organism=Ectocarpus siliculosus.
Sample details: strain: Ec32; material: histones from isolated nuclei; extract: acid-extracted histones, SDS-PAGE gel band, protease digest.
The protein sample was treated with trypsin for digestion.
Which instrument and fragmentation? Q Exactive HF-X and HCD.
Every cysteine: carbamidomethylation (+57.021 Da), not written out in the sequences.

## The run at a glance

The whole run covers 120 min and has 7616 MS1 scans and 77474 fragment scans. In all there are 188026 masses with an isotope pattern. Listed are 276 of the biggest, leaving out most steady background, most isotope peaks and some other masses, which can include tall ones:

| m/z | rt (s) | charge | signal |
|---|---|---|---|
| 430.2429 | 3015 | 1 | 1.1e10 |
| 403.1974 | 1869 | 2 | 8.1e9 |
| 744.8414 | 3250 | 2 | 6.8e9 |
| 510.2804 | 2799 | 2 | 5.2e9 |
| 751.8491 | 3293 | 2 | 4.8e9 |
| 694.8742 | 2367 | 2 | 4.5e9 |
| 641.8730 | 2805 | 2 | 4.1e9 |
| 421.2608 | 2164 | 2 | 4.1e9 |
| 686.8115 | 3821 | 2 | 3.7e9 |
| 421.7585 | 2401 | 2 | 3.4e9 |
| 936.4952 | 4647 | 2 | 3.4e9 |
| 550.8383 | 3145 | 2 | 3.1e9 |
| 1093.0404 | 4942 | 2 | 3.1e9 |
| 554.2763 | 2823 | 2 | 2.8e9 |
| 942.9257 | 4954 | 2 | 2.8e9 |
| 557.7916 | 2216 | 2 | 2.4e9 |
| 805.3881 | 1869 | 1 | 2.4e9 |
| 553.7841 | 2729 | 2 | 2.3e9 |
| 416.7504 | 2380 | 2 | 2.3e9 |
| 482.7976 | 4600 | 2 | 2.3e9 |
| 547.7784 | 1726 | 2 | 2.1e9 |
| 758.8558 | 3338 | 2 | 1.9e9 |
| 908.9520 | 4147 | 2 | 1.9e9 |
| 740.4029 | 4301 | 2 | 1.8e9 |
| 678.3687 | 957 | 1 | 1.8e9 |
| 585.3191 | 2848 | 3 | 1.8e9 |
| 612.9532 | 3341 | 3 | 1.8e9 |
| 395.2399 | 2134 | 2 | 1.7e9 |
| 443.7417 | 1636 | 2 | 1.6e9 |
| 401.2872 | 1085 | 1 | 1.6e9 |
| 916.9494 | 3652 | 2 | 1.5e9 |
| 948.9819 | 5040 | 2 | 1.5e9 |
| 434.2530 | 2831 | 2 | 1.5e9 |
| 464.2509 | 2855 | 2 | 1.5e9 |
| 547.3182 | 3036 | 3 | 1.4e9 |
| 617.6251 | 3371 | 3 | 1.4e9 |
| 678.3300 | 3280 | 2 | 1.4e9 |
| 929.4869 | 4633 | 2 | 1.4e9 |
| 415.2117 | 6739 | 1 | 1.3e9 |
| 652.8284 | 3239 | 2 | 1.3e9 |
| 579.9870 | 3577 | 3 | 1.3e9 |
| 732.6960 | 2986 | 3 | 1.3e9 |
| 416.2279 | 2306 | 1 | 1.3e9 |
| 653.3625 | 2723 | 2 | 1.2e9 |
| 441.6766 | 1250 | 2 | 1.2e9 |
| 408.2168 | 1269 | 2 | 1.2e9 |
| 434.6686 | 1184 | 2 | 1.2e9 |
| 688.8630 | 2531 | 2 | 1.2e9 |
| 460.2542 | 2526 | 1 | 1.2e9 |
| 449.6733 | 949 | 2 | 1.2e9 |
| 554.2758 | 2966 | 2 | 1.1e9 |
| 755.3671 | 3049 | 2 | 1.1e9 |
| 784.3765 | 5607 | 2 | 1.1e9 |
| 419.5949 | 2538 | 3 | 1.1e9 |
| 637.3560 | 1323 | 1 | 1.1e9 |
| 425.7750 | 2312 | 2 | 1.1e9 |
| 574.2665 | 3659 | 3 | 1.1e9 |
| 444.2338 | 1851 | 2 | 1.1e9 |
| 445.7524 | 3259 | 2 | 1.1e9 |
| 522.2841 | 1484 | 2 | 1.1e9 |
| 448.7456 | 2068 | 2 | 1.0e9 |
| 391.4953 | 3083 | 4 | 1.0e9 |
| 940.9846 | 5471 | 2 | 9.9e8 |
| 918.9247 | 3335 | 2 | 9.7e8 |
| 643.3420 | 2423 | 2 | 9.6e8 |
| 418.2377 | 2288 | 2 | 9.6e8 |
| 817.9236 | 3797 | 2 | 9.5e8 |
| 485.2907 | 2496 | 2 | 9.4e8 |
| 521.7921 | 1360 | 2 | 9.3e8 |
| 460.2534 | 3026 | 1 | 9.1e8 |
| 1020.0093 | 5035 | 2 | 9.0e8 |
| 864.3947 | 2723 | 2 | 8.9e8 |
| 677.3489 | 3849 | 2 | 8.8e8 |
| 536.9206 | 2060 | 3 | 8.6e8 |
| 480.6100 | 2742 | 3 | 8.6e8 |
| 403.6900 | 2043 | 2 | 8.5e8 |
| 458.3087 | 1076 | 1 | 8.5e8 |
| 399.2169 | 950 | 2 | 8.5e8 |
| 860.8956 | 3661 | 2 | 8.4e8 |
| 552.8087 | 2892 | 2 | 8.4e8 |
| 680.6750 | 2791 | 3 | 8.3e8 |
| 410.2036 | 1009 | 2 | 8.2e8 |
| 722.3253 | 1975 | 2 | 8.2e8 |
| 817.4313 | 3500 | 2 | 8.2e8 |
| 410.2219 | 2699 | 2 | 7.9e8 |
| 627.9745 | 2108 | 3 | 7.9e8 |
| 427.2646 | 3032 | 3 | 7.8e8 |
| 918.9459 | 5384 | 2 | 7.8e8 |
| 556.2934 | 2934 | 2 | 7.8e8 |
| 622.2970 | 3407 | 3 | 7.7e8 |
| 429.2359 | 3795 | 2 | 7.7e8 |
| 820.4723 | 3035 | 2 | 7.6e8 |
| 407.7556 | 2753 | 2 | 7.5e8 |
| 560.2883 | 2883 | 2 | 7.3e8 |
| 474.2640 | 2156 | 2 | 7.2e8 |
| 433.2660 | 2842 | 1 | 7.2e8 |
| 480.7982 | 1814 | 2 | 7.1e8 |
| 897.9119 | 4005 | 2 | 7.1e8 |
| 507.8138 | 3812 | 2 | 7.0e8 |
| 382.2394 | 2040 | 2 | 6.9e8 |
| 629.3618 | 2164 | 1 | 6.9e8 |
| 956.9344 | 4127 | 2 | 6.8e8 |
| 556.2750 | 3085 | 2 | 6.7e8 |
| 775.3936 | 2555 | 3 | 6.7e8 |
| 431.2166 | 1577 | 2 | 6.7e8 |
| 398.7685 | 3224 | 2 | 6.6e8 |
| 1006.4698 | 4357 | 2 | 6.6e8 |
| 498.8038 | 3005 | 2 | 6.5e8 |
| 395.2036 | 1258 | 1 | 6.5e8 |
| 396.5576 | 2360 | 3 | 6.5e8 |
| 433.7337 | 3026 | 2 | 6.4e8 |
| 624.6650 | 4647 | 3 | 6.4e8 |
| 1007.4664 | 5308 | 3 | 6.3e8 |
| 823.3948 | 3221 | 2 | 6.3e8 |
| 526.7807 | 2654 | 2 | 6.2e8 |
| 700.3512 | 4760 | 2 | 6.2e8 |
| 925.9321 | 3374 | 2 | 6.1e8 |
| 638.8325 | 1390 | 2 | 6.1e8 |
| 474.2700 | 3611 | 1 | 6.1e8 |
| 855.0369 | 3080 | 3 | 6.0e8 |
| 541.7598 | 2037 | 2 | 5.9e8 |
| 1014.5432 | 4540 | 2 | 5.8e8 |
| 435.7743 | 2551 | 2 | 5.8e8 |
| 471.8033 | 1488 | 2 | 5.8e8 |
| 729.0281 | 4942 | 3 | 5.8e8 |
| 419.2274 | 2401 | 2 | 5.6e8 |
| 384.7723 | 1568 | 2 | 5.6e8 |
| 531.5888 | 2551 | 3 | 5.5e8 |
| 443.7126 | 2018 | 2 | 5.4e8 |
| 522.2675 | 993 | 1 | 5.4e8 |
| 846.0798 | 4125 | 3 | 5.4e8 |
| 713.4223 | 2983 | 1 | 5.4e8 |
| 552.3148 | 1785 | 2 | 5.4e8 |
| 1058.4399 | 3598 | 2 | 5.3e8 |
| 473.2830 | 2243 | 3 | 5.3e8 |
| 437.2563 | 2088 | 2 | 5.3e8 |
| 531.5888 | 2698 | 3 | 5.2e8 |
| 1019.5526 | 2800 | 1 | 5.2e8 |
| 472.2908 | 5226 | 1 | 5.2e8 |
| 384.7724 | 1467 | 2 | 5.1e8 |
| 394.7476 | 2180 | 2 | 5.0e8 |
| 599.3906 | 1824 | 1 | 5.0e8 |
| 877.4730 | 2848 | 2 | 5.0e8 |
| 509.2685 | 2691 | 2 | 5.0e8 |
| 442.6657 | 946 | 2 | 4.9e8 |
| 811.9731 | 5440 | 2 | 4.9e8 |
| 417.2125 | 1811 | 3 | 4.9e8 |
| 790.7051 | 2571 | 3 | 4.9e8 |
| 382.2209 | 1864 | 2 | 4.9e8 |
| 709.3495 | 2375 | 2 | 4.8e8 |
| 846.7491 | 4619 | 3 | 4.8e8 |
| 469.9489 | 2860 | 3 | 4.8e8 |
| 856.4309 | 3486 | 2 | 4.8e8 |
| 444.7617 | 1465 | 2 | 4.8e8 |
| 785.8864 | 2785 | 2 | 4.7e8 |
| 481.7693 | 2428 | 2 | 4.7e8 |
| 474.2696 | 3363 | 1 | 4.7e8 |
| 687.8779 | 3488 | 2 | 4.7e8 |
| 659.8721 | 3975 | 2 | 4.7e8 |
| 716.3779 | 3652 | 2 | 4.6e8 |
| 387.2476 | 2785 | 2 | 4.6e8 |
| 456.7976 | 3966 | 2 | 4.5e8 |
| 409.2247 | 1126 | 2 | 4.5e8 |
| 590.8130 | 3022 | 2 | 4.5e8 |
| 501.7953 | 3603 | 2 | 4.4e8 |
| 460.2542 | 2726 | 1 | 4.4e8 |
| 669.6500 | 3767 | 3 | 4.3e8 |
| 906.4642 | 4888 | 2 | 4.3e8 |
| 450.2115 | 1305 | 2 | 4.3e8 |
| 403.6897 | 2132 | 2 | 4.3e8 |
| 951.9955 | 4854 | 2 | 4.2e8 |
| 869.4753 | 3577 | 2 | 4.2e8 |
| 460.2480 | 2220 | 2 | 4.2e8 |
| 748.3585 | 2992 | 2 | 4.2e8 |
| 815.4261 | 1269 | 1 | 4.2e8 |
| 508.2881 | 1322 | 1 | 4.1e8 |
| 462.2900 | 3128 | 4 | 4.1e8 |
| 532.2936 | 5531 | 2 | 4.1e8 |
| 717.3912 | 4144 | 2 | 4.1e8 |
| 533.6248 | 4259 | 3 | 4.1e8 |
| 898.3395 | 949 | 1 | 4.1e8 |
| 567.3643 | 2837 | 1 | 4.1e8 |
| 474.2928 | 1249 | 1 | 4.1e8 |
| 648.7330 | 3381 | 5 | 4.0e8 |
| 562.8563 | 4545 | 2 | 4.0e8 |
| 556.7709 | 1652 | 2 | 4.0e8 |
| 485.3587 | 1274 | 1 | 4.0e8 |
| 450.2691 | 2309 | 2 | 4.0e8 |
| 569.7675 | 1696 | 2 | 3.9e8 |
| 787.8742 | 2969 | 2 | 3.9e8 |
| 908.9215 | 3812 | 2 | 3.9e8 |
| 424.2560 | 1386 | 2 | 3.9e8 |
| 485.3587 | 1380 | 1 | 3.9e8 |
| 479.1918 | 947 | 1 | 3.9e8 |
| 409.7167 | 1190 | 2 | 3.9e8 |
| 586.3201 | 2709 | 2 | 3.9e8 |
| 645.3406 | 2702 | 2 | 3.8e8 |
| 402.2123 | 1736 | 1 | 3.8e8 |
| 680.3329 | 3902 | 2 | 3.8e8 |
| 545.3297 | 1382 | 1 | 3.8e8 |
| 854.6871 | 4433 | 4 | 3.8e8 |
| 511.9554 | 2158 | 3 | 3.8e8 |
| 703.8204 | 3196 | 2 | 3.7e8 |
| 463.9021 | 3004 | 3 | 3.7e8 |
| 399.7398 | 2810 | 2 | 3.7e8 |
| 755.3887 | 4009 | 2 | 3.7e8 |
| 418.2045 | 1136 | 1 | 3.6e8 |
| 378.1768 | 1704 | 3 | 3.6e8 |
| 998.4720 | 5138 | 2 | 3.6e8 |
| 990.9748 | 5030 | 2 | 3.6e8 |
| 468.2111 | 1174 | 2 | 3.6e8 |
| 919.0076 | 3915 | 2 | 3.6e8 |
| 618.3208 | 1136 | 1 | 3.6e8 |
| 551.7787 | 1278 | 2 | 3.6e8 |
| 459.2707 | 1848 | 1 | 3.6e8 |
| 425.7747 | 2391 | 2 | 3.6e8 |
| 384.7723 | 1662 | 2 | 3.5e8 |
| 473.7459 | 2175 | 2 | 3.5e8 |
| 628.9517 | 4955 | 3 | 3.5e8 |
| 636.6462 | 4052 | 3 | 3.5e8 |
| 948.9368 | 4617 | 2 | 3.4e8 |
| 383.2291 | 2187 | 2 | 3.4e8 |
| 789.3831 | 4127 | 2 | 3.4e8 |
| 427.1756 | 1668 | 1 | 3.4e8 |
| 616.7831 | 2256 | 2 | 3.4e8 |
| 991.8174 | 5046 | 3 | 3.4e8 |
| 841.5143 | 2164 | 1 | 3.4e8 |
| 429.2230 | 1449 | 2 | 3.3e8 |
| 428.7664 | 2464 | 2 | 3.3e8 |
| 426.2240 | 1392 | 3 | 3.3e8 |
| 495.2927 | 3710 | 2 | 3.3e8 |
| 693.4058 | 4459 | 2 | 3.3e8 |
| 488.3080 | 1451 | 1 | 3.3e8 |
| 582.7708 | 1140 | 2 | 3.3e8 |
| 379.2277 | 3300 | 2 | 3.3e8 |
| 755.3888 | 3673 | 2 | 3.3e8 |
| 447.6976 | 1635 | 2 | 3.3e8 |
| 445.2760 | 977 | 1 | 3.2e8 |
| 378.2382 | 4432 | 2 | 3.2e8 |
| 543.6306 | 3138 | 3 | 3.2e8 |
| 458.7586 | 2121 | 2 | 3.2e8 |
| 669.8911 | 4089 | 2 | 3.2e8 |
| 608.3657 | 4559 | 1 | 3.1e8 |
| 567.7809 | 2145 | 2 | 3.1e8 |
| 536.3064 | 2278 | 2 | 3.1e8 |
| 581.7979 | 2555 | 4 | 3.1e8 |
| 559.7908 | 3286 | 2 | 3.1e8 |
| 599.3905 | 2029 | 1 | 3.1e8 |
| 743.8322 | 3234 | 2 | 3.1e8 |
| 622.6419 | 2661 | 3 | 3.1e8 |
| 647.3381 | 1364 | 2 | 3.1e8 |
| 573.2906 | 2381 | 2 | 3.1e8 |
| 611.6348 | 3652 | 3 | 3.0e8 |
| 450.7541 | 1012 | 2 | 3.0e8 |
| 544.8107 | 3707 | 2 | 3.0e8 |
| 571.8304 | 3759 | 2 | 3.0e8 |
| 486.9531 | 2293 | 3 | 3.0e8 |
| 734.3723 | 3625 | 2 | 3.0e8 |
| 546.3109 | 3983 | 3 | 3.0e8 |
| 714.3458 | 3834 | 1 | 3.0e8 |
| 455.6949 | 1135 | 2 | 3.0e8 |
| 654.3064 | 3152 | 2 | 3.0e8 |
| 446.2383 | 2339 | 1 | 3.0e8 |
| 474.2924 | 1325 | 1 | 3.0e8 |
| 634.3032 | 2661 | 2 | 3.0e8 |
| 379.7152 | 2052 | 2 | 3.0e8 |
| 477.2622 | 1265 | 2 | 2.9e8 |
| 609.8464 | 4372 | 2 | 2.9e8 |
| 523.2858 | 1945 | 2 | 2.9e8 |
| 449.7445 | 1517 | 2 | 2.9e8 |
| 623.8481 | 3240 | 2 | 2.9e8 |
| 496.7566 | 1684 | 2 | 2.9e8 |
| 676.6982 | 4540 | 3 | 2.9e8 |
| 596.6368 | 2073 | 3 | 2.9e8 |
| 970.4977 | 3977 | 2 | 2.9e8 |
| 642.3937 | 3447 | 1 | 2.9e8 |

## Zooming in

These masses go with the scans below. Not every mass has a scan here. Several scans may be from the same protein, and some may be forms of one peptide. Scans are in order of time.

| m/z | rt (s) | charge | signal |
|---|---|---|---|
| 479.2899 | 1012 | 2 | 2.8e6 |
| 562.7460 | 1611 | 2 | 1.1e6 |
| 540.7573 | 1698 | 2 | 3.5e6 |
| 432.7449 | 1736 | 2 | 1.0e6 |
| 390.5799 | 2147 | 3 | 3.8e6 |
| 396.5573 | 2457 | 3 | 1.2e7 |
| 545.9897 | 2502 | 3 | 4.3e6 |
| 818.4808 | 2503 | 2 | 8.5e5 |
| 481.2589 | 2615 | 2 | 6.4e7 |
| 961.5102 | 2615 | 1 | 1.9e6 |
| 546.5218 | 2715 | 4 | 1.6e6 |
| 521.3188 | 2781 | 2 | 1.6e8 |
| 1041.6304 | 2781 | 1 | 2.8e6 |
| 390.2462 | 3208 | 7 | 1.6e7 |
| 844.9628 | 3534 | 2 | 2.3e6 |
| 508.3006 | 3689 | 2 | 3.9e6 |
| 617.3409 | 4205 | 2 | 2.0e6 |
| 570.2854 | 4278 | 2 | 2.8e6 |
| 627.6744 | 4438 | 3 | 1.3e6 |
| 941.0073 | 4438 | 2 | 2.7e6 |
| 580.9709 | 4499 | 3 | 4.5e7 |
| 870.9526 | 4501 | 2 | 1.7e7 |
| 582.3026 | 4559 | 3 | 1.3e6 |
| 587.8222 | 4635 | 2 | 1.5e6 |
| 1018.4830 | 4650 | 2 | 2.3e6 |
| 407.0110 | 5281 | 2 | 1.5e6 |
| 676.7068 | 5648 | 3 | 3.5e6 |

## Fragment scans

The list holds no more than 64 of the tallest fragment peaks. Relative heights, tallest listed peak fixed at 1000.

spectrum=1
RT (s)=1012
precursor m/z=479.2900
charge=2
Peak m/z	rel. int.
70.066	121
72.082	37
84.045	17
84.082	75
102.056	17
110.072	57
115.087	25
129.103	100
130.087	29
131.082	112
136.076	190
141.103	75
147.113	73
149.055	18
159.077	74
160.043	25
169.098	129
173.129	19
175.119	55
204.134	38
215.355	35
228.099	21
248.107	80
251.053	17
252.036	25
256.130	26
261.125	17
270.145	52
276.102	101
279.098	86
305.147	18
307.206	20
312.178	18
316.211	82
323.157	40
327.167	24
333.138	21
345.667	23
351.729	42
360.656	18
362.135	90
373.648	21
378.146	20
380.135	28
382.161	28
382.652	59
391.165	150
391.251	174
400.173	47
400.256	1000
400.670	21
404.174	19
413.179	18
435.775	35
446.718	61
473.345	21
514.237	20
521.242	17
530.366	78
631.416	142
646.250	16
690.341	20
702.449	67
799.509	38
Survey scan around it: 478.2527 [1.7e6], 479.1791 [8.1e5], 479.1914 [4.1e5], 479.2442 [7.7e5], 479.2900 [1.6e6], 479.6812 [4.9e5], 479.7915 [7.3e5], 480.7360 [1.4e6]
Putative peptide: GTPTAAAIKK 25%; else GTPATAAIKK 10%
Fragment annotation for the first candidate: 147.113 [y1+], 530.366 [y5+], 702.449 [y7+], 351.729 [y7++], 799.509 [y8+], 400.256 [y8++], 159.077 [b2+], 256.130 [b3+], 129.103 [y1-H2O+], 130.087 [y1-NH3+], 391.251 [y8-H2O++], 131.082 [a2+], 270.145 [internal PTA], 70.066 [immonium P], 84.082 [immonium K-NH3]

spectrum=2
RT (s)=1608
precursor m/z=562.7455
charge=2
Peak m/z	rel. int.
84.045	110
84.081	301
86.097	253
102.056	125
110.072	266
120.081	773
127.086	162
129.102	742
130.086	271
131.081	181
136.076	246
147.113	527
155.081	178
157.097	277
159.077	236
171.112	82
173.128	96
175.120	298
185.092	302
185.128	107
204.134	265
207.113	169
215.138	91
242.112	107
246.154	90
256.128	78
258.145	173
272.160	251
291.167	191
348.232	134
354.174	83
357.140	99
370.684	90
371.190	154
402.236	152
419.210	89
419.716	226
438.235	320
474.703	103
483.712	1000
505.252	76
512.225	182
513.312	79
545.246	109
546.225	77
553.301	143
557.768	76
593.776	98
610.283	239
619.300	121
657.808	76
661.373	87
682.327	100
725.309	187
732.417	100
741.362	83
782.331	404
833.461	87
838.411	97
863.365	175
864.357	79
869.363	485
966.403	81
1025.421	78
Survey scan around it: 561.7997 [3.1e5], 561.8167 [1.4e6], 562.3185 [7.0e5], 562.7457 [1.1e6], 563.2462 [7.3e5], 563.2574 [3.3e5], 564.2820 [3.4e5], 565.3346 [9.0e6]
Putative peptide: FNDENCVAR 75%
Fragment annotation: 175.120 [y1+], 246.154 [y2+], 505.252 [y4+], 619.300 [y5+], 863.365 [y7+], 84.045 [immonium E-H2O], 102.056 [immonium E], 120.081 [immonium F]

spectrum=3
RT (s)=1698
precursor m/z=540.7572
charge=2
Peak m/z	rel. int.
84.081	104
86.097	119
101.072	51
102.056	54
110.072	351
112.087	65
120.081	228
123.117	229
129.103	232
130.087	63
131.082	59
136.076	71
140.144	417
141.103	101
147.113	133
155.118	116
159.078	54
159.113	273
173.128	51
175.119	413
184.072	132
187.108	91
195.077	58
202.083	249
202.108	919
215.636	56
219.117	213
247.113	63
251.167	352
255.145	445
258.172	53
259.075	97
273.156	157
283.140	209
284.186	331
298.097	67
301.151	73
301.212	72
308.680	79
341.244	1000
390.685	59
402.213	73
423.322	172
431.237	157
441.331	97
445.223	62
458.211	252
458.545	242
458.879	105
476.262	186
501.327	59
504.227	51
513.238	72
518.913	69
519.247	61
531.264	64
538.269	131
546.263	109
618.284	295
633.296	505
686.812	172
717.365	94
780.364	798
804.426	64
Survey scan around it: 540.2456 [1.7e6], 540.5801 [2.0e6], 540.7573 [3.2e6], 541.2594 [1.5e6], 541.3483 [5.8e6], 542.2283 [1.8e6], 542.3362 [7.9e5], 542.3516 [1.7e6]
Putative peptide: GGSVFSDQQR 99%
Fragment annotation: 175.119 [y1+], 431.237 [y3+], 546.263 [y4+], 633.296 [y5+], 780.364 [y6+], 390.685 [y6++], 202.083 [b3+], 301.151 [b4+], 184.072 [b3-H2O+], 283.140 [b4-H2O+], 273.156 [a4+], 101.072 [immonium Q], 112.087 [immonium R-NH3], 120.081 [immonium F]

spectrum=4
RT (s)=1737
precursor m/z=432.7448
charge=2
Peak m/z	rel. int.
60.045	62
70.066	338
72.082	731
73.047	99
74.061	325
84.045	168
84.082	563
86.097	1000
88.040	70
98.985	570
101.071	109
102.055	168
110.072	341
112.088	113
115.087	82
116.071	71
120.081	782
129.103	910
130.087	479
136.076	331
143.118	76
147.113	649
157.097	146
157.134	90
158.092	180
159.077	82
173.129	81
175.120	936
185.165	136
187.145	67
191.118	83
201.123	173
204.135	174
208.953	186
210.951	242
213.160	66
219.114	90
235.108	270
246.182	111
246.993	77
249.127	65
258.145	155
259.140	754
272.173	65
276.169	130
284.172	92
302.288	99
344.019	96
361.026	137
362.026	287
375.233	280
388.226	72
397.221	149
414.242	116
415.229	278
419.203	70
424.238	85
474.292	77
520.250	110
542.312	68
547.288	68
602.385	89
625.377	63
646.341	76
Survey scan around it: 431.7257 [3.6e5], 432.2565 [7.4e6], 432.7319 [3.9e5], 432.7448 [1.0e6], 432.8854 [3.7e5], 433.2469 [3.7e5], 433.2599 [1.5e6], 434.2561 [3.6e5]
Putative peptide: DFKEVVK 90%
Fragment annotation: 147.113 [y1+], 246.182 [y2+], 474.292 [y4+], 602.385 [y5+], 375.233 [y6++], 520.250 [b4+], 129.103 [y1-H2O+], 130.087 [y1-NH3+], 88.040 [a1+], 235.108 [a2+], 424.238 [precursor-NH3++], 72.082 [immonium V], 84.045 [immonium E-H2O], 84.082 [immonium K-NH3], 102.055 [immonium E], 120.081 [immonium F]

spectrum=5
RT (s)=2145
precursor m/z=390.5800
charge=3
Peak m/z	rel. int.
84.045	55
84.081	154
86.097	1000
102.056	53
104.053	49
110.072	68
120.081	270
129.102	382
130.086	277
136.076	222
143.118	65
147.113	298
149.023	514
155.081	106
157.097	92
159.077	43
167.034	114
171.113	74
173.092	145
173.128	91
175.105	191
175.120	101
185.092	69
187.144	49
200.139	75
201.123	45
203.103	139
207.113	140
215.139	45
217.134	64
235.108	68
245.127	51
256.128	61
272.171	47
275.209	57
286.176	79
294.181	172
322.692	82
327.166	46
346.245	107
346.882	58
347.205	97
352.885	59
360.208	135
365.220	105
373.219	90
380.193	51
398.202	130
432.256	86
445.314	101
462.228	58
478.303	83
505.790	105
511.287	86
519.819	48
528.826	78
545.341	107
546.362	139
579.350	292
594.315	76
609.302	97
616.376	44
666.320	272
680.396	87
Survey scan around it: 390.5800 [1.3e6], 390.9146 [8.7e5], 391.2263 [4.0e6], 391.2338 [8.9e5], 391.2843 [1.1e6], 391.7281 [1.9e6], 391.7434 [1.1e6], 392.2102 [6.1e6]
Putative peptide: IPGTAALTVAKK 99%
Fragment annotation: 147.113 [y1+], 275.209 [y2+], 346.245 [y3+], 445.314 [y4+], 546.362 [y5+], 528.826 [y11++], 352.885 [y11+++], 511.287 [b6+], 129.102 [y1-H2O+], 130.086 [y1-NH3+], 519.819 [y11-H2O++], 256.128 [internal PGT], 286.176 [internal ALT], 327.166 [internal PGTA], 398.202 [internal PGTAA], 84.081 [immonium K-NH3], 86.097 [immonium L/I]

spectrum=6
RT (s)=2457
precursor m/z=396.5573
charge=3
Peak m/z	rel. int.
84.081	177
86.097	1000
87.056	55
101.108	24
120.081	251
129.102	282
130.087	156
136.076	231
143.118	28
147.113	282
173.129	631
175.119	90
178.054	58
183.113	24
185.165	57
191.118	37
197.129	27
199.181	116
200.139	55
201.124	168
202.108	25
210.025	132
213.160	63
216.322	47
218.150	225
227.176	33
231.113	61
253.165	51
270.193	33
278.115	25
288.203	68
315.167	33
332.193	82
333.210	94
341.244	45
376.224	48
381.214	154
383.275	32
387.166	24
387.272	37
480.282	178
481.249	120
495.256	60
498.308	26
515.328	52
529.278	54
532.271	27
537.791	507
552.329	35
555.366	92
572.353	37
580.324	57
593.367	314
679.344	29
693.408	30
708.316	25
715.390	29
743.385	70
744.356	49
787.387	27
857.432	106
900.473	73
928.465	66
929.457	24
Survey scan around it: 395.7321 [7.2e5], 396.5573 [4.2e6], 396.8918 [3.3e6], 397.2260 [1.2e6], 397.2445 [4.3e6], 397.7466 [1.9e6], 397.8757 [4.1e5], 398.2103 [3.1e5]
Putative peptide: LVECREILR 50%
Fragment annotation: 175.119 [y1+], 288.203 [y2+], 537.791 [y8++], 213.160 [b2+], 270.193 [y2-H2O+], 383.275 [y3-H2O+], 529.278 [y8-NH3++], 185.165 [a2+], 86.097 [immonium L/I]

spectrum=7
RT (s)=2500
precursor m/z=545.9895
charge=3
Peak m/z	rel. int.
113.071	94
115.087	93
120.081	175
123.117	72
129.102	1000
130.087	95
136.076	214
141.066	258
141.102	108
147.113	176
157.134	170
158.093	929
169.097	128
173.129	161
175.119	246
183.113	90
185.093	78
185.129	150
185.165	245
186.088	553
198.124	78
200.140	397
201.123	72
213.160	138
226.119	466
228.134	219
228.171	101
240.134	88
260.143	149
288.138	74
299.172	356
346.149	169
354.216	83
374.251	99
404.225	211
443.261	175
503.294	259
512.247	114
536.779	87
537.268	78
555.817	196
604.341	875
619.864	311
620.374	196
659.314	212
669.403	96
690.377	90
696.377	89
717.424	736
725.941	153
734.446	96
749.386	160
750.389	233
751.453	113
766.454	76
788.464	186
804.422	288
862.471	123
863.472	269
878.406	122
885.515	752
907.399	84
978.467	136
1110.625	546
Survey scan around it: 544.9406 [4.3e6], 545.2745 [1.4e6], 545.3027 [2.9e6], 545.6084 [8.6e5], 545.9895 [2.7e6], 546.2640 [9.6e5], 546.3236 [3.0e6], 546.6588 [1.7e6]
Putative peptide: NALVKPQPAITVQTR 99%
Fragment annotation: 175.119 [y1+], 404.225 [y3+], 503.294 [y4+], 604.341 [y5+], 717.424 [y6+], 788.464 [y7+], 885.515 [y8+], 443.261 [y8++], 1110.625 [y10+], 555.817 [y10++], 619.864 [y11++], 669.403 [y12++], 725.941 [y13++], 186.088 [b2+], 299.172 [b3+], 751.453 [b7+], 158.093 [a2+], 141.102 [internal PA-CO], 157.134 [internal AL-CO], 169.097 [internal PA], 173.129 [internal TV-CO], 183.113 [internal TV-H2O], 185.129 [internal AL], 185.165 [internal LV-CO], 198.124 [internal PQ-CO], 200.140 [internal VQ-CO], 201.123 [internal TV], 213.160 [internal LV], 226.119 [internal PQ], 228.134 [internal VQ], 228.171 [internal VK], 354.216 [internal KPQ]

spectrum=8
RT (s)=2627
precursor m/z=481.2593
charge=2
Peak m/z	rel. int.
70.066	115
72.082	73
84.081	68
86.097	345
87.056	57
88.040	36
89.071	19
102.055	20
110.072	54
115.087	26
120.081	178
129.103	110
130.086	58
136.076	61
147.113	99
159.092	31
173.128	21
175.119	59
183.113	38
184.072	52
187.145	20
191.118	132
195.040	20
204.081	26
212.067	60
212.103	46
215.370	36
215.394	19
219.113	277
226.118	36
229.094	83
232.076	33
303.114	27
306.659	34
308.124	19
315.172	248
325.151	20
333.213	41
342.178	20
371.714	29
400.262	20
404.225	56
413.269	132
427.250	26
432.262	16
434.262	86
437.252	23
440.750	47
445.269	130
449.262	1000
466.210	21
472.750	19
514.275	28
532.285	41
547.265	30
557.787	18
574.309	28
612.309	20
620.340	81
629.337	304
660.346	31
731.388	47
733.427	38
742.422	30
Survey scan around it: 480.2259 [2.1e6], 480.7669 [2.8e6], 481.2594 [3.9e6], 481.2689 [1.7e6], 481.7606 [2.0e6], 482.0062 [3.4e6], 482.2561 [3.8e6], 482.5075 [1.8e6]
Putative peptide: NNLWTSVK 99%
Fragment annotation: 147.113 [y1+], 333.213 [y3+], 434.262 [y4+], 620.340 [y5+], 733.427 [y6+], 229.094 [b2+], 342.178 [b3+], 129.103 [y1-H2O+], 130.086 [y1-NH3+], 212.067 [b2-NH3+], 325.151 [b3-NH3+], 87.056 [a1+], 472.750 [precursor-NH3++], 72.082 [immonium V], 84.081 [immonium K-NH3], 86.097 [immonium L/I], 159.092 [immonium W]

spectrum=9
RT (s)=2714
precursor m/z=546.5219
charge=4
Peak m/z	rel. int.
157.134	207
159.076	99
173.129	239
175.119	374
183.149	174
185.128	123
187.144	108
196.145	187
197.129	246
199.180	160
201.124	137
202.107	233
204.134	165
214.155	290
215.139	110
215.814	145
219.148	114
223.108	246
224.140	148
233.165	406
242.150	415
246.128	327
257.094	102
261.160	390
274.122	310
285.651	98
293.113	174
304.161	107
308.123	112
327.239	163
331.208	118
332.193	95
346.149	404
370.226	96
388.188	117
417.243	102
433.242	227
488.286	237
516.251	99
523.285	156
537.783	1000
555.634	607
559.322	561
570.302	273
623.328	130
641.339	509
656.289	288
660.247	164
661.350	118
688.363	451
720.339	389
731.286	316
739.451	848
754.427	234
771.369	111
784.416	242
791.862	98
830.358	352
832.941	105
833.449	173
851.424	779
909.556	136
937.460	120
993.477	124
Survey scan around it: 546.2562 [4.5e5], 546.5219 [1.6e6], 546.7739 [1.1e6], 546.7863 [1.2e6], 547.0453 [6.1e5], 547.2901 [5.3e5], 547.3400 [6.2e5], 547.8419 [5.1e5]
Putative peptide: LCLTLHNNEGNYLAHTQGK 90%
Fragment annotation: 204.134 [y2+], 332.193 [y3+], 433.242 [y4+], 570.302 [y5+], 285.651 [y5++], 641.339 [y6+], 754.427 [y7+], 791.862 [y14++], 274.122 [b2+], 623.328 [y6-H2O+], 246.128 [a2+]

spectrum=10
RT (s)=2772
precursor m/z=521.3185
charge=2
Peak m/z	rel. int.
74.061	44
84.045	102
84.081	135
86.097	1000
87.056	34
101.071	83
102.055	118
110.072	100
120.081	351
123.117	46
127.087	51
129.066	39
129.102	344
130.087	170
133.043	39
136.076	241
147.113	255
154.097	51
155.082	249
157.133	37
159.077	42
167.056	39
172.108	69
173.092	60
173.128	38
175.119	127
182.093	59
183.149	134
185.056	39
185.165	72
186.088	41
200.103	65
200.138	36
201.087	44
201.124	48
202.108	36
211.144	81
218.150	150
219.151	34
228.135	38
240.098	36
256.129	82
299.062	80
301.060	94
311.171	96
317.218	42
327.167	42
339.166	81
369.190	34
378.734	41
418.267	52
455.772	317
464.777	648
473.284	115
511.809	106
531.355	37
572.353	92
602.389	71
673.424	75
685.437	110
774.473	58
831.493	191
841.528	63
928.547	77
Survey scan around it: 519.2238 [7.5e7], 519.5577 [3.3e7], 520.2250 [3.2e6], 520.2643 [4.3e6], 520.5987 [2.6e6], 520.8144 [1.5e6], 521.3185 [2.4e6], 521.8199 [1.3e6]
Against scan 5, the neutral mass is about 128.10 Da lighter. Recurring here: that scan's y1+. Moved by the same mass, divided by the ion's charge: scan 5's y3+ to 218.150 (y2+ here), y4+ to 317.218 (y3+ here), y5+ to 418.267 (y4+ here), y11++ to 464.777 (y10++ here).
Putative peptide: IPGTAALTVAK 99%
Fragment annotation: 147.113 [y1+], 218.150 [y2+], 317.218 [y3+], 418.267 [y4+], 531.355 [y5+], 602.389 [y6+], 673.424 [y7+], 774.473 [y8+], 831.493 [y9+], 928.547 [y10+], 464.777 [y10++], 211.144 [b2+], 129.102 [y1-H2O+], 130.087 [y1-NH3+], 200.138 [y2-H2O+], 201.124 [y2-NH3+], 378.734 [y8-H2O++], 455.772 [y10-H2O++], 183.149 [a2+], 127.087 [internal PG-CO], 155.082 [internal PG], 159.077 [internal GT], 173.092 [internal TA], 256.129 [internal PGT], 327.167 [internal PGTA], 74.061 [immonium T], 84.081 [immonium K-NH3], 86.097 [immonium L/I]

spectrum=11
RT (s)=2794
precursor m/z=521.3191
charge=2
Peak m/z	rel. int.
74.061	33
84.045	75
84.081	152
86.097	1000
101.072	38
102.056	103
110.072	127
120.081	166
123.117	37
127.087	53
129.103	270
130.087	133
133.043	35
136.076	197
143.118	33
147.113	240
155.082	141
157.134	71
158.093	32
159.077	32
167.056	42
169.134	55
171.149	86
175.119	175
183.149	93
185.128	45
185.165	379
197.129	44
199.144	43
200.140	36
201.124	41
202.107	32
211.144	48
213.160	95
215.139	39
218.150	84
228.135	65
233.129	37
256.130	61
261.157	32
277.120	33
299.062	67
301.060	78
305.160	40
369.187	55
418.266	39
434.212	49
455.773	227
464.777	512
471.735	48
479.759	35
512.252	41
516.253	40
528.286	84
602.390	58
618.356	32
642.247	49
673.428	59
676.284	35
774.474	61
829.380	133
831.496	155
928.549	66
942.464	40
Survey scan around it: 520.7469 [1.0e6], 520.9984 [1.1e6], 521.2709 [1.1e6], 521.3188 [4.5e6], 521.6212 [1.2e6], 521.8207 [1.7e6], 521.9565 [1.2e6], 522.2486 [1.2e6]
Same precursor as scan 10 and at about the same time. Recurring here: scan 10's y2+, y4+, y6+, y7+, y8+, y9+, y10+ and y10++.
Putative peptide: IPGTAALTVAK 99%
Fragment annotation: 147.113 [y1+], 218.150 [y2+], 418.266 [y4+], 602.390 [y6+], 673.428 [y7+], 774.474 [y8+], 831.496 [y9+], 928.549 [y10+], 464.777 [y10++], 211.144 [b2+], 129.103 [y1-H2O+], 130.087 [y1-NH3+], 200.140 [y2-H2O+], 201.124 [y2-NH3+], 455.773 [y10-H2O++], 183.149 [a2+], 127.087 [internal PG-CO], 155.082 [internal PG], 157.134 [internal AL-CO], 159.077 [internal GT], 185.128 [internal AL], 197.129 [internal LT-H2O], 215.139 [internal LT], 256.130 [internal PGT], 74.061 [immonium T], 84.081 [immonium K-NH3], 86.097 [immonium L/I]

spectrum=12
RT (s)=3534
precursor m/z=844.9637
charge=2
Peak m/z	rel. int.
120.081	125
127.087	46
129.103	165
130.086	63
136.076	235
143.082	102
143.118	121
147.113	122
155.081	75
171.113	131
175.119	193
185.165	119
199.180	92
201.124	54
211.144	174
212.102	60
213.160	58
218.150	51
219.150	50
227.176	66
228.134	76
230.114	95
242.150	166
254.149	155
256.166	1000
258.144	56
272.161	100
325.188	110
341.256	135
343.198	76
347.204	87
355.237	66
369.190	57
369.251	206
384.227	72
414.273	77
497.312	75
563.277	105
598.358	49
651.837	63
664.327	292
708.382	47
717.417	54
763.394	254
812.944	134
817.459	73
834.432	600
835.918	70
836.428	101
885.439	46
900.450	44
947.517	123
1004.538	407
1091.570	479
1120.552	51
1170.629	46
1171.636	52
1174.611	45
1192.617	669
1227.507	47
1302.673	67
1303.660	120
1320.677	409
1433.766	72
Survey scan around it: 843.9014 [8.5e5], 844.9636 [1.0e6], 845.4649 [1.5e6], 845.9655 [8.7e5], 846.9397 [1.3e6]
Putative peptide: AALLQTSGIAVTSETAR 99%
Fragment annotation: 175.119 [y1+], 347.204 [y3+], 563.277 [y5+], 664.327 [y6+], 763.394 [y7+], 834.432 [y8+], 947.517 [y9+], 1004.538 [y10+], 1091.570 [y11+], 1192.617 [y12+], 1320.677 [y13+], 1433.766 [y14+], 143.082 [b2+], 256.166 [b3+], 369.251 [b4+], 497.312 [b5+], 598.358 [b6+], 1174.611 [y12-H2O+], 1302.673 [y13-H2O+], 1303.660 [y13-NH3+], 651.837 [y13-H2O++], 708.382 [y14-H2O++], 341.256 [a4+], 143.118 [internal GI-CO], 171.113 [internal GI], 199.180 [internal LL-CO], 201.124 [internal VT], 212.102 [internal QT-H2O], 227.176 [internal LL], 230.114 [internal QT], 242.150 [internal LQ], 254.149 [internal AVT-H2O], 258.144 [internal SGI], 272.161 [internal AVT], 325.188 [internal LQT-H2O], 343.198 [internal LQT], 355.237 [internal LLQ]

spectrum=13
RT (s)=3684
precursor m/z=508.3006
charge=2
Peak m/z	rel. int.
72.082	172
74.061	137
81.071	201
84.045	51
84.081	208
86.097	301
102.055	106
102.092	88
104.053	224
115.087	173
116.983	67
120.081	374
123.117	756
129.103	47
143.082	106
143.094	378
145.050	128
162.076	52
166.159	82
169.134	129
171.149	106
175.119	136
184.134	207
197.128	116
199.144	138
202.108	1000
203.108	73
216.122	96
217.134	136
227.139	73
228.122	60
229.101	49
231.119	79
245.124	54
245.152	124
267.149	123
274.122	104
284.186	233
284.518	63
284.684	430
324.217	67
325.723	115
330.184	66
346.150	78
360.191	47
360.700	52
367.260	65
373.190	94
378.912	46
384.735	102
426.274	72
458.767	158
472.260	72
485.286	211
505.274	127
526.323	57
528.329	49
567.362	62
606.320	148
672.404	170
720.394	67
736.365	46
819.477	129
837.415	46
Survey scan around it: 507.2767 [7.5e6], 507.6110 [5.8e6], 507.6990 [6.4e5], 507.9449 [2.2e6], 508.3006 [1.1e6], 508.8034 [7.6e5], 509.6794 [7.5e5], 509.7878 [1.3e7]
Putative peptide: VPFSSPLLR 99%
Fragment annotation: 175.119 [y1+], 672.404 [y6+], 819.477 [y7+], 458.767 [y8++], 197.128 [b2+], 567.362 [y5-H2O+], 284.186 [y5-H2O++], 169.134 [a2+], 72.082 [immonium V], 86.097 [immonium L/I], 120.081 [immonium F]
Another precursor seems to contribute: AAMVVVLTETGTTAR (3+, m/z 507.28): 143.082 [b2+], 274.122 [b3+], 373.190 [b4+], 472.260 [b5+], 505.274 [y5+], 606.320 [y6+]

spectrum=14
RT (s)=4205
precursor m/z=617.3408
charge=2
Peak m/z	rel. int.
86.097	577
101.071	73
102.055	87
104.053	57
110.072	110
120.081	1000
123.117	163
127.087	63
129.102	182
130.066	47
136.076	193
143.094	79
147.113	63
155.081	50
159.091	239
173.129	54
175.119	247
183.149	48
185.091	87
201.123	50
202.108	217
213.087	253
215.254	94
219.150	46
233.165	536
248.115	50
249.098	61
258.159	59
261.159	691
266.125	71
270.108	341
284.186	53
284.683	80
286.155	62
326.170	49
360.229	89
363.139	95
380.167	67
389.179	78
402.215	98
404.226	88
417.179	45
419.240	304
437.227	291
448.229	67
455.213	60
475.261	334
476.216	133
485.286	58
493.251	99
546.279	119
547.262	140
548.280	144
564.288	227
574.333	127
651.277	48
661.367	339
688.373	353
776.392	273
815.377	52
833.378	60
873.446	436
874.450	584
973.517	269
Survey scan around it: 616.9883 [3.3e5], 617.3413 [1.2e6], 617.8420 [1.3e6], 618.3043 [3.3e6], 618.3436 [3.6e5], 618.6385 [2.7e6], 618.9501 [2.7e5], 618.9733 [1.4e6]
Putative peptide: LFVWNVASAAR 99%
Fragment annotation: 175.119 [y1+], 404.226 [y4+], 475.261 [y5+], 574.333 [y6+], 688.373 [y7+], 874.450 [y8+], 973.517 [y9+], 261.159 [b2+], 360.229 [b3+], 233.165 [a2+], 258.159 [internal VW-CO], 286.155 [internal VW], 547.262 [internal FVWN], 86.097 [immonium L/I], 120.081 [immonium F], 159.091 [immonium W]

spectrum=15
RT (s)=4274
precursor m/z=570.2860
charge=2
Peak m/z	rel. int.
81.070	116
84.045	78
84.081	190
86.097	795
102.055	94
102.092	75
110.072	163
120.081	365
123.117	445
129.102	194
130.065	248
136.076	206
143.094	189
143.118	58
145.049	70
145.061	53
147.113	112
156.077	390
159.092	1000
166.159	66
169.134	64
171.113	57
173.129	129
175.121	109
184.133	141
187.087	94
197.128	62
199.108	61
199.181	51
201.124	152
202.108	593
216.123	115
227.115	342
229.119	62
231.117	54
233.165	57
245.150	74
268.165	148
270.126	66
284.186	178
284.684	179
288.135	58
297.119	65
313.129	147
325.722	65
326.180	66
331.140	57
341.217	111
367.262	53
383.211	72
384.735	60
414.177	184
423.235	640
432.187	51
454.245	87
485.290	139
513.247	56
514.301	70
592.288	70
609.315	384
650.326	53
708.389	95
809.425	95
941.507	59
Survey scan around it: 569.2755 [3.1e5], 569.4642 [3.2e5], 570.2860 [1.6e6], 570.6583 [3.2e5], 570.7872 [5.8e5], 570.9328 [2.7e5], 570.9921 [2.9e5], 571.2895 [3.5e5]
Putative peptide: GSWTVWPVAH 99%
Fragment annotation: 156.077 [y1+], 227.115 [y2+], 326.180 [y3+], 423.235 [y4+], 609.315 [y5+], 708.389 [y6+], 809.425 [y7+], 145.061 [b2+], 331.140 [b3+], 432.187 [b4+], 313.129 [b3-H2O+], 414.177 [b4-H2O+], 513.247 [b5-H2O+], 268.165 [internal PVA], 383.211 [internal VWP], 454.245 [internal WPVA], 110.072 [immonium H], 159.092 [immonium W]

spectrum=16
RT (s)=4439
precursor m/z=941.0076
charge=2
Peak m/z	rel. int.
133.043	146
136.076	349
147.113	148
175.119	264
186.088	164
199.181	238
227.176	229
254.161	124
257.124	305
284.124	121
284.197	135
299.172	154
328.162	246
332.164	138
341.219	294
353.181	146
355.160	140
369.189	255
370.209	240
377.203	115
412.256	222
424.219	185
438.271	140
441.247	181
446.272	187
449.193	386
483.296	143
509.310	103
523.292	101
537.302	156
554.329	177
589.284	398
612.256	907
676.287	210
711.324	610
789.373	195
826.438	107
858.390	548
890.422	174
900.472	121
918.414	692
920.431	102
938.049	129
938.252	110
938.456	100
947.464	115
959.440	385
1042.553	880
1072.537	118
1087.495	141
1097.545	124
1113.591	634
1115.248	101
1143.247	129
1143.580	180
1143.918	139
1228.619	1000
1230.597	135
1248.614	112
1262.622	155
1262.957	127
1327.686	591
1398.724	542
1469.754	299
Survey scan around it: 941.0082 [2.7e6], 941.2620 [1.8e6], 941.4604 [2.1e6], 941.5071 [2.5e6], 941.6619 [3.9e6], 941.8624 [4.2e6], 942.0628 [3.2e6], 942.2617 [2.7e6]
Putative peptide: LLNAAAVDAPEQLEGLTR 99%
Fragment annotation: 175.119 [y1+], 446.272 [y4+], 1042.553 [y9+], 1113.591 [y10+], 1228.619 [y11+], 1327.686 [y12+], 1398.724 [y13+], 1469.754 [y14+], 227.176 [b2+], 341.219 [b3+], 412.256 [b4+], 483.296 [b5+], 554.329 [b6+], 537.302 [b6-NH3+], 199.181 [a2+], 257.124 [internal NAA], 284.124 [internal DAP], 299.172 [internal LNA], 328.162 [internal NAAA], 355.160 [internal PEQ], 370.209 [internal LNAA]

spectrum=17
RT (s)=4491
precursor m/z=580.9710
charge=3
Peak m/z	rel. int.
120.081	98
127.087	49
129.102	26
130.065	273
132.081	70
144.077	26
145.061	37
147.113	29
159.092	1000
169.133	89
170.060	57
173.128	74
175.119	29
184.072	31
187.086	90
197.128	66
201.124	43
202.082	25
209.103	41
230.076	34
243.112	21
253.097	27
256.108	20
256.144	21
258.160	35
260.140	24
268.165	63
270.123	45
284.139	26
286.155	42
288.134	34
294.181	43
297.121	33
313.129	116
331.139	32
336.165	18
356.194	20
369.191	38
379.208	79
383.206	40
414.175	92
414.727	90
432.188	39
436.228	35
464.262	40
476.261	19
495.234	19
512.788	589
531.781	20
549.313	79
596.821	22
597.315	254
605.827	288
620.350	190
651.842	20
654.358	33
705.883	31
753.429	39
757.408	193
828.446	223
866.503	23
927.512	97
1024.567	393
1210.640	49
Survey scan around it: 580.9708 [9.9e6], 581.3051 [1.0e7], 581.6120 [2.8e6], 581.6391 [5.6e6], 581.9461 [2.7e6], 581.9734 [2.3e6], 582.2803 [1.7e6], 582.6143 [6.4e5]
Relative to scan 15, this peptide measures about 601.33 Da heavier. The peaks in common include scan 15's b2+, b3+ and b4+. Shifted by that mass: that scan's y1+ to 757.408 (y6+ here), y2+ to 828.446 (y7+ here), y3+ to 927.512 (y8+ here), y4+ to 1024.567 (y9+ here), y5+ to 1210.640 (y10+ here).
Putative peptide: GSWTVWPVAHAINFR 99%
Fragment annotation: 175.119 [y1+], 436.228 [y3+], 549.313 [y4+], 620.350 [y5+], 757.408 [y6+], 379.208 [y6++], 828.446 [y7+], 414.727 [y7++], 927.512 [y8+], 464.262 [y8++], 1024.567 [y9+], 512.788 [y9++], 1210.640 [y10+], 605.827 [y10++], 705.883 [y12++], 145.061 [b2+], 331.139 [b3+], 432.188 [b4+], 597.315 [y10-NH3++], 313.129 [b3-H2O+], 414.175 [b4-H2O+], 169.133 [internal PV-CO], 173.128 [internal TV-CO], 197.128 [internal PV], 201.124 [internal TV], 209.103 [internal AH], 256.144 [internal WP-CO], 258.160 [internal VW-CO], 260.140 [internal WT-CO], 268.165 [internal PVA], 270.123 [internal WT-H2O], 284.139 [internal WP], 286.155 [internal VW], 288.134 [internal WT], 383.206 [internal VWP], 476.261 [internal PVAHA], 120.081 [immonium F], 159.092 [immonium W]

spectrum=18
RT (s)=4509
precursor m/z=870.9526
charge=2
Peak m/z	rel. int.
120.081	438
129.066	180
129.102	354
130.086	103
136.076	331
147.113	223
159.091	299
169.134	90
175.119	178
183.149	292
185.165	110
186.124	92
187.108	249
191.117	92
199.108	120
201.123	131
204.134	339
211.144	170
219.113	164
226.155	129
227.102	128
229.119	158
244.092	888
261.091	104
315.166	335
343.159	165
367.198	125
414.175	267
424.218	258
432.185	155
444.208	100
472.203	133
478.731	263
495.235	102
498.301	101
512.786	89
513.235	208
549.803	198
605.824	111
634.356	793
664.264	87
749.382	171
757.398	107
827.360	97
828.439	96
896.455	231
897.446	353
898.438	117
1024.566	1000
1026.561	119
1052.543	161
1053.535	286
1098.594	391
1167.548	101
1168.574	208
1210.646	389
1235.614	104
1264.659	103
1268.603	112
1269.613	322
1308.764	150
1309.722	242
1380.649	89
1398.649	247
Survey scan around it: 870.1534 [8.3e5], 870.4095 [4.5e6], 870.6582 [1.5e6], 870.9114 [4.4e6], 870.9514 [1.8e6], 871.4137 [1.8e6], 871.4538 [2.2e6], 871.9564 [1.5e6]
The same neutral mass as scan 17, at another charge and at about the same time. Shared peaks include that scan's b4+, y1+, y6+, y7+, y9+, y9++, y10+ and y10++.
Putative peptide: GSWTVWPVAHAINFR 90%
Fragment annotation: 175.119 [y1+], 757.398 [y6+], 828.439 [y7+], 1024.566 [y9+], 512.786 [y9++], 1210.646 [y10+], 605.824 [y10++], 1309.722 [y11+], 432.185 [b4+], 414.175 [b4-H2O+], 120.081 [immonium F], 159.091 [immonium W]

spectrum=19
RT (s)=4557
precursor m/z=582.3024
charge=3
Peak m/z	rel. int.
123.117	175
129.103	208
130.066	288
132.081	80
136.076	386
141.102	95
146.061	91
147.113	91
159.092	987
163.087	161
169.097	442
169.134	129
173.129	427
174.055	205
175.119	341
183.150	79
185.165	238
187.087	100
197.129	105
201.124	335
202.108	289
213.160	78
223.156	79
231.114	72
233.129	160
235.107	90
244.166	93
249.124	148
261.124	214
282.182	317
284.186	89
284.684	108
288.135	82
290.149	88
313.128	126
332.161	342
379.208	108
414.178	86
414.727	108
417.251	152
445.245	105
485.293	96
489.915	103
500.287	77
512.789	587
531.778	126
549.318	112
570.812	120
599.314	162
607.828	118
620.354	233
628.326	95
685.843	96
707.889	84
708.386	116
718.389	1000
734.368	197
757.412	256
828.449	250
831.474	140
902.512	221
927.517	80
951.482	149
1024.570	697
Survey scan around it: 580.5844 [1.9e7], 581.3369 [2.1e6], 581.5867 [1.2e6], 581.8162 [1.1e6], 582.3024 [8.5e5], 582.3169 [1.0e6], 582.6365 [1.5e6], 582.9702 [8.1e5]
Compared with scan 17, this peptide measures about 3.99 Da heavier. Recurring here: scan 17's y5+, y6+, y6++, y7+, y7++, y8+, y9+ and y9++. Moved by the same mass, divided by the ion's charge: that scan's y10++ to 607.828, y12++ to 707.889.
Putative peptide: GSWTVW(+3.99)PVAHAINFR 90%
Fragment annotation: 175.119 [y1+], 549.318 [y4+], 620.354 [y5+], 757.412 [y6+], 379.208 [y6++], 828.449 [y7+], 414.727 [y7++], 927.517 [y8+], 1024.570 [y9+], 512.789 [y9++], 607.828 [y10++], 707.889 [y12++], 599.314 [y10-NH3++], 313.128 [b3-H2O+], 414.178 [b4-H2O+], 159.092 [immonium W], 708.386 [y12++ isotope]

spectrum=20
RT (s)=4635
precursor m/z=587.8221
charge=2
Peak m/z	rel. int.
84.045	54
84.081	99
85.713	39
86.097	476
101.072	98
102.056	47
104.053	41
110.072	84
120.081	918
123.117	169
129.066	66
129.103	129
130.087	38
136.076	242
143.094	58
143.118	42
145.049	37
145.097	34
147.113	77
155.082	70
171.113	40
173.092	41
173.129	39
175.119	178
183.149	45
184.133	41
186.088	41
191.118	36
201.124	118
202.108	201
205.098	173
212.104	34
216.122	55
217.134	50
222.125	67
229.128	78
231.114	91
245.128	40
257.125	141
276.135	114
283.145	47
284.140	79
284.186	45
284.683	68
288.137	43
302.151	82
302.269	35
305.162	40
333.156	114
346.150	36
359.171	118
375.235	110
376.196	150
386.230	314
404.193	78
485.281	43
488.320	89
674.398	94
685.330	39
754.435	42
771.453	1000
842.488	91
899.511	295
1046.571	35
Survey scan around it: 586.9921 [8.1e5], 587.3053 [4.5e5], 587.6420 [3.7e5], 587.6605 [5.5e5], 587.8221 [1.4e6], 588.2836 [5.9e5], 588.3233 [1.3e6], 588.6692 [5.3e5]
Putative peptide: GAFGAPWISLR 99%
Fragment annotation: 175.119 [y1+], 375.235 [y3+], 488.320 [y4+], 674.398 [y5+], 771.453 [y6+], 386.230 [y6++], 842.488 [y7+], 899.511 [y8+], 1046.571 [y9+], 129.066 [b2+], 276.135 [b3+], 333.156 [b4+], 404.193 [b5+], 101.072 [a2+], 305.162 [a4+], 376.196 [a5+], 173.129 [internal IS-CO], 201.124 [internal IS], 205.098 [internal FG], 284.140 [internal PW], 86.097 [immonium L/I], 120.081 [immonium F]

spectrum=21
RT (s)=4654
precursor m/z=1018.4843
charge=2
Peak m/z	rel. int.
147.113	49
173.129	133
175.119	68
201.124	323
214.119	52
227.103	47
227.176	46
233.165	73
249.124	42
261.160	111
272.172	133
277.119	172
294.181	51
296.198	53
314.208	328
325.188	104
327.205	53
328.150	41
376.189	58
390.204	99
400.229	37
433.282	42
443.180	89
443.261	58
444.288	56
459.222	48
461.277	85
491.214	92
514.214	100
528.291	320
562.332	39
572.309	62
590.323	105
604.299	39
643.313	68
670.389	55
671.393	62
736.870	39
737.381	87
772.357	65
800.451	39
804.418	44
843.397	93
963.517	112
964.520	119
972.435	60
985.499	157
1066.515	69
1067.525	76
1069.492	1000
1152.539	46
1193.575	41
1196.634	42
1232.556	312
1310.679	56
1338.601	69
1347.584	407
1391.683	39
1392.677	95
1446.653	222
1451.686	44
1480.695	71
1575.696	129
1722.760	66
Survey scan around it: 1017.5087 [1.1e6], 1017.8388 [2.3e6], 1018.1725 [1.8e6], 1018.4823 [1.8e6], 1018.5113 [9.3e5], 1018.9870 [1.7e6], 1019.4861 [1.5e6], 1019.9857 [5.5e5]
Putative peptide: SLLFEVDYPEAEDGAQPR 99%
Fragment annotation: 175.119 [y1+], 272.172 [y2+], 400.229 [y3+], 528.291 [y5+], 643.313 [y6+], 772.357 [y7+], 843.397 [y8+], 972.435 [y9+], 1069.492 [y10+], 1232.556 [y11+], 1347.584 [y12+], 1446.653 [y13+], 1575.696 [y14+], 1722.760 [y15+], 201.124 [b2+], 314.208 [b3+], 461.277 [b4+], 590.323 [b5+], 804.418 [b7+], 1193.575 [b10+], 296.198 [b3-H2O+], 572.309 [b5-H2O+], 173.129 [a2+], 433.282 [a4+], 227.103 [internal PE], 227.176 [internal LL], 233.165 [internal LF-CO], 249.124 [internal FE-CO], 261.160 [internal LF], 277.119 [internal FE], 376.189 [internal FEV], 390.204 [internal LFE], 491.214 [internal FEVD]

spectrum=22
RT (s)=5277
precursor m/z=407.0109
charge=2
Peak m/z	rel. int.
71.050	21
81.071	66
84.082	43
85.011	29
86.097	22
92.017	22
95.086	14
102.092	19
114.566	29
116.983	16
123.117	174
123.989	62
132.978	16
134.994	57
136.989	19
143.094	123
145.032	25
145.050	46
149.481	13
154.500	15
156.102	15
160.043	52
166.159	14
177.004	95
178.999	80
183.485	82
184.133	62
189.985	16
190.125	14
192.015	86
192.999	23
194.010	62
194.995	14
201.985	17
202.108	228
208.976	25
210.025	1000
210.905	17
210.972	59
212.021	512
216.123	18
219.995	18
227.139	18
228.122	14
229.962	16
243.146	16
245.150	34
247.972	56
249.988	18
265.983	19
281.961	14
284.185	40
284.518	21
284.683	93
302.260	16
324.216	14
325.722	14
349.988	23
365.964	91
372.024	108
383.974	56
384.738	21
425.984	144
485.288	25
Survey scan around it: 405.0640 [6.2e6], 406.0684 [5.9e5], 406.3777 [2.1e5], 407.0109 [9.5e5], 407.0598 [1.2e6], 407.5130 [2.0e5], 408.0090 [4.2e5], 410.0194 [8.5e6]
Putative peptide: not identified

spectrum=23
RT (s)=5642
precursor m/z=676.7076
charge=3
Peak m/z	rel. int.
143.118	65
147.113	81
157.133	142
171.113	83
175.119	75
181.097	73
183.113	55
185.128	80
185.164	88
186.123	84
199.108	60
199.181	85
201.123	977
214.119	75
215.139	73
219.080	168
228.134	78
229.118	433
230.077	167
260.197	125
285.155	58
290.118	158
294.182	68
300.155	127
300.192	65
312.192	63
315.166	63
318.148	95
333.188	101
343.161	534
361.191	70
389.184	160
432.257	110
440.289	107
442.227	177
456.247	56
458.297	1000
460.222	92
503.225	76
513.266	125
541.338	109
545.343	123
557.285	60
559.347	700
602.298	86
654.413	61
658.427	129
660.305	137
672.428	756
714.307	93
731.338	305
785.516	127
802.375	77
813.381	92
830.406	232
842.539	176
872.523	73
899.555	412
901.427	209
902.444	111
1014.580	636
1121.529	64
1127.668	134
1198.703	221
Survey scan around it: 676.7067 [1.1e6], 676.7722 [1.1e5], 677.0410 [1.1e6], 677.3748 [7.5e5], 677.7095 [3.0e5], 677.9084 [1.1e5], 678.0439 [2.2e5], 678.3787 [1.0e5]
Putative peptide: unassigned
Seems to contain ions of: LVGDVGTTLETADVLLVGTR (3+, m/z 677.04): 175.119 [y1+], 333.188 [y3+], 432.257 [y4+], 545.343 [y5+], 658.427 [y6+], 872.523 [y8+]

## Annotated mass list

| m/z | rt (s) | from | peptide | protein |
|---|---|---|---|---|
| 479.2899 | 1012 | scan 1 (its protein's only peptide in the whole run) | GTPTAAAIKK (only a guess) | EsV-1-69 (D8LPA1), if the peptide is right (rests on one peptide) |
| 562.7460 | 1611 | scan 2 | FNDENCVAR (uncertain) | Uncharacterized protein (D8LR61), if the peptide is right |
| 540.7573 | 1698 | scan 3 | GGSVFSDQQR | Uncharacterized protein (D7FY77) |
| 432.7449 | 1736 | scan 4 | DFKEVVK | Uncharacterized protein (D8LR61) |
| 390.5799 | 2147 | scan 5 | IPGTAALTVAKK | Uncharacterized protein (D7G6E5) |
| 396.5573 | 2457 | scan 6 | LVECREILR (uncertain) | - |
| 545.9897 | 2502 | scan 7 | NALVKPQPAITVQTR | Matrin-type domain-containing protein (D8LTA0) |
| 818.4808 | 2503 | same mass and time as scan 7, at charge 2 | NALVKPQPAITVQTR | Matrin-type domain-containing protein (D8LTA0) |
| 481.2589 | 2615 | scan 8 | NNLWTSVK | Uncharacterized protein (D7G6E5) |
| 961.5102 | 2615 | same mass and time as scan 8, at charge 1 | NNLWTSVK | Uncharacterized protein (D7G6E5) |
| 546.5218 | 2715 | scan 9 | LCLTLHNNEGNYLAHTQGK | Matrin-type domain-containing protein (D8LTA0) |
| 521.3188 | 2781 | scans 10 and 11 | IPGTAALTVAK | Uncharacterized protein (D7G6E5) |
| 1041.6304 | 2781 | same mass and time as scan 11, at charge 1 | IPGTAALTVAK | Uncharacterized protein (D7G6E5) |
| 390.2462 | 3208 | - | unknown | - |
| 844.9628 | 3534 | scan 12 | AALLQTSGIAVTSETAR | Uncharacterized protein (D7FY77) |
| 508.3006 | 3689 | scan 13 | VPFSSPLLR | Uncharacterized protein (D7FY77) |
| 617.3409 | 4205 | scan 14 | LFVWNVASAAR | Uncharacterized protein (D7FY77) |
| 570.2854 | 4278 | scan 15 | GSWTVWPVAH | Uncharacterized protein (D7G6E5) |
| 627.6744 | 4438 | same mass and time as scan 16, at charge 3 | LLNAAAVDAPEQLEGLTR | GST |
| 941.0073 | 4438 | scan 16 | LLNAAAVDAPEQLEGLTR | GST |
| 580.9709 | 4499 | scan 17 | GSWTVWPVAHAINFR | Uncharacterized protein (D7G6E5) |
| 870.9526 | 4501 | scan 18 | GSWTVWPVAHAINFR | Uncharacterized protein (D7G6E5) |
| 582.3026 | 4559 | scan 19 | GSWTVW(+3.99)PVAHAINFR | Uncharacterized protein (D7G6E5) |
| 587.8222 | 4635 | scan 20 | GAFGAPWISLR | GST |
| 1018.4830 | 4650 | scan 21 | SLLFEVDYPEAEDGAQPR | Matrin-type domain-containing protein (D8LTA0) |
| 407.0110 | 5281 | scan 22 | unknown | - |
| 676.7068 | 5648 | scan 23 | unknown | - |

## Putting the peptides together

- Scans 3, 12, 13 and 14: 4 peptides of Uncharacterized protein (Esi_0034_0075, D7FY77). These scans cover residues 8-18, 46-54, 110-119 and 175-191 of its 307 residues.
- Scans 5, 8, 10, 11, 15, 17, 18 and 19: 5 peptides of Uncharacterized protein (Esi_0073_0139, D7G6E5). These scans cover residues 198-209 and 246-268 of its 297 residues.
- Scans 7, 9 and 21: 3 peptides of Matrin-type domain-containing protein (Esi_0081_0065, D8LTA0). These scans cover residues 137-155, 171-185 and 209-226 of its 301 residues.
- Scans 16 and 20: 2 peptides of Glutathione S-transferase kappa (GST, D7G2K7). These scans cover residues 116-133 and 193-203 of its 245 residues.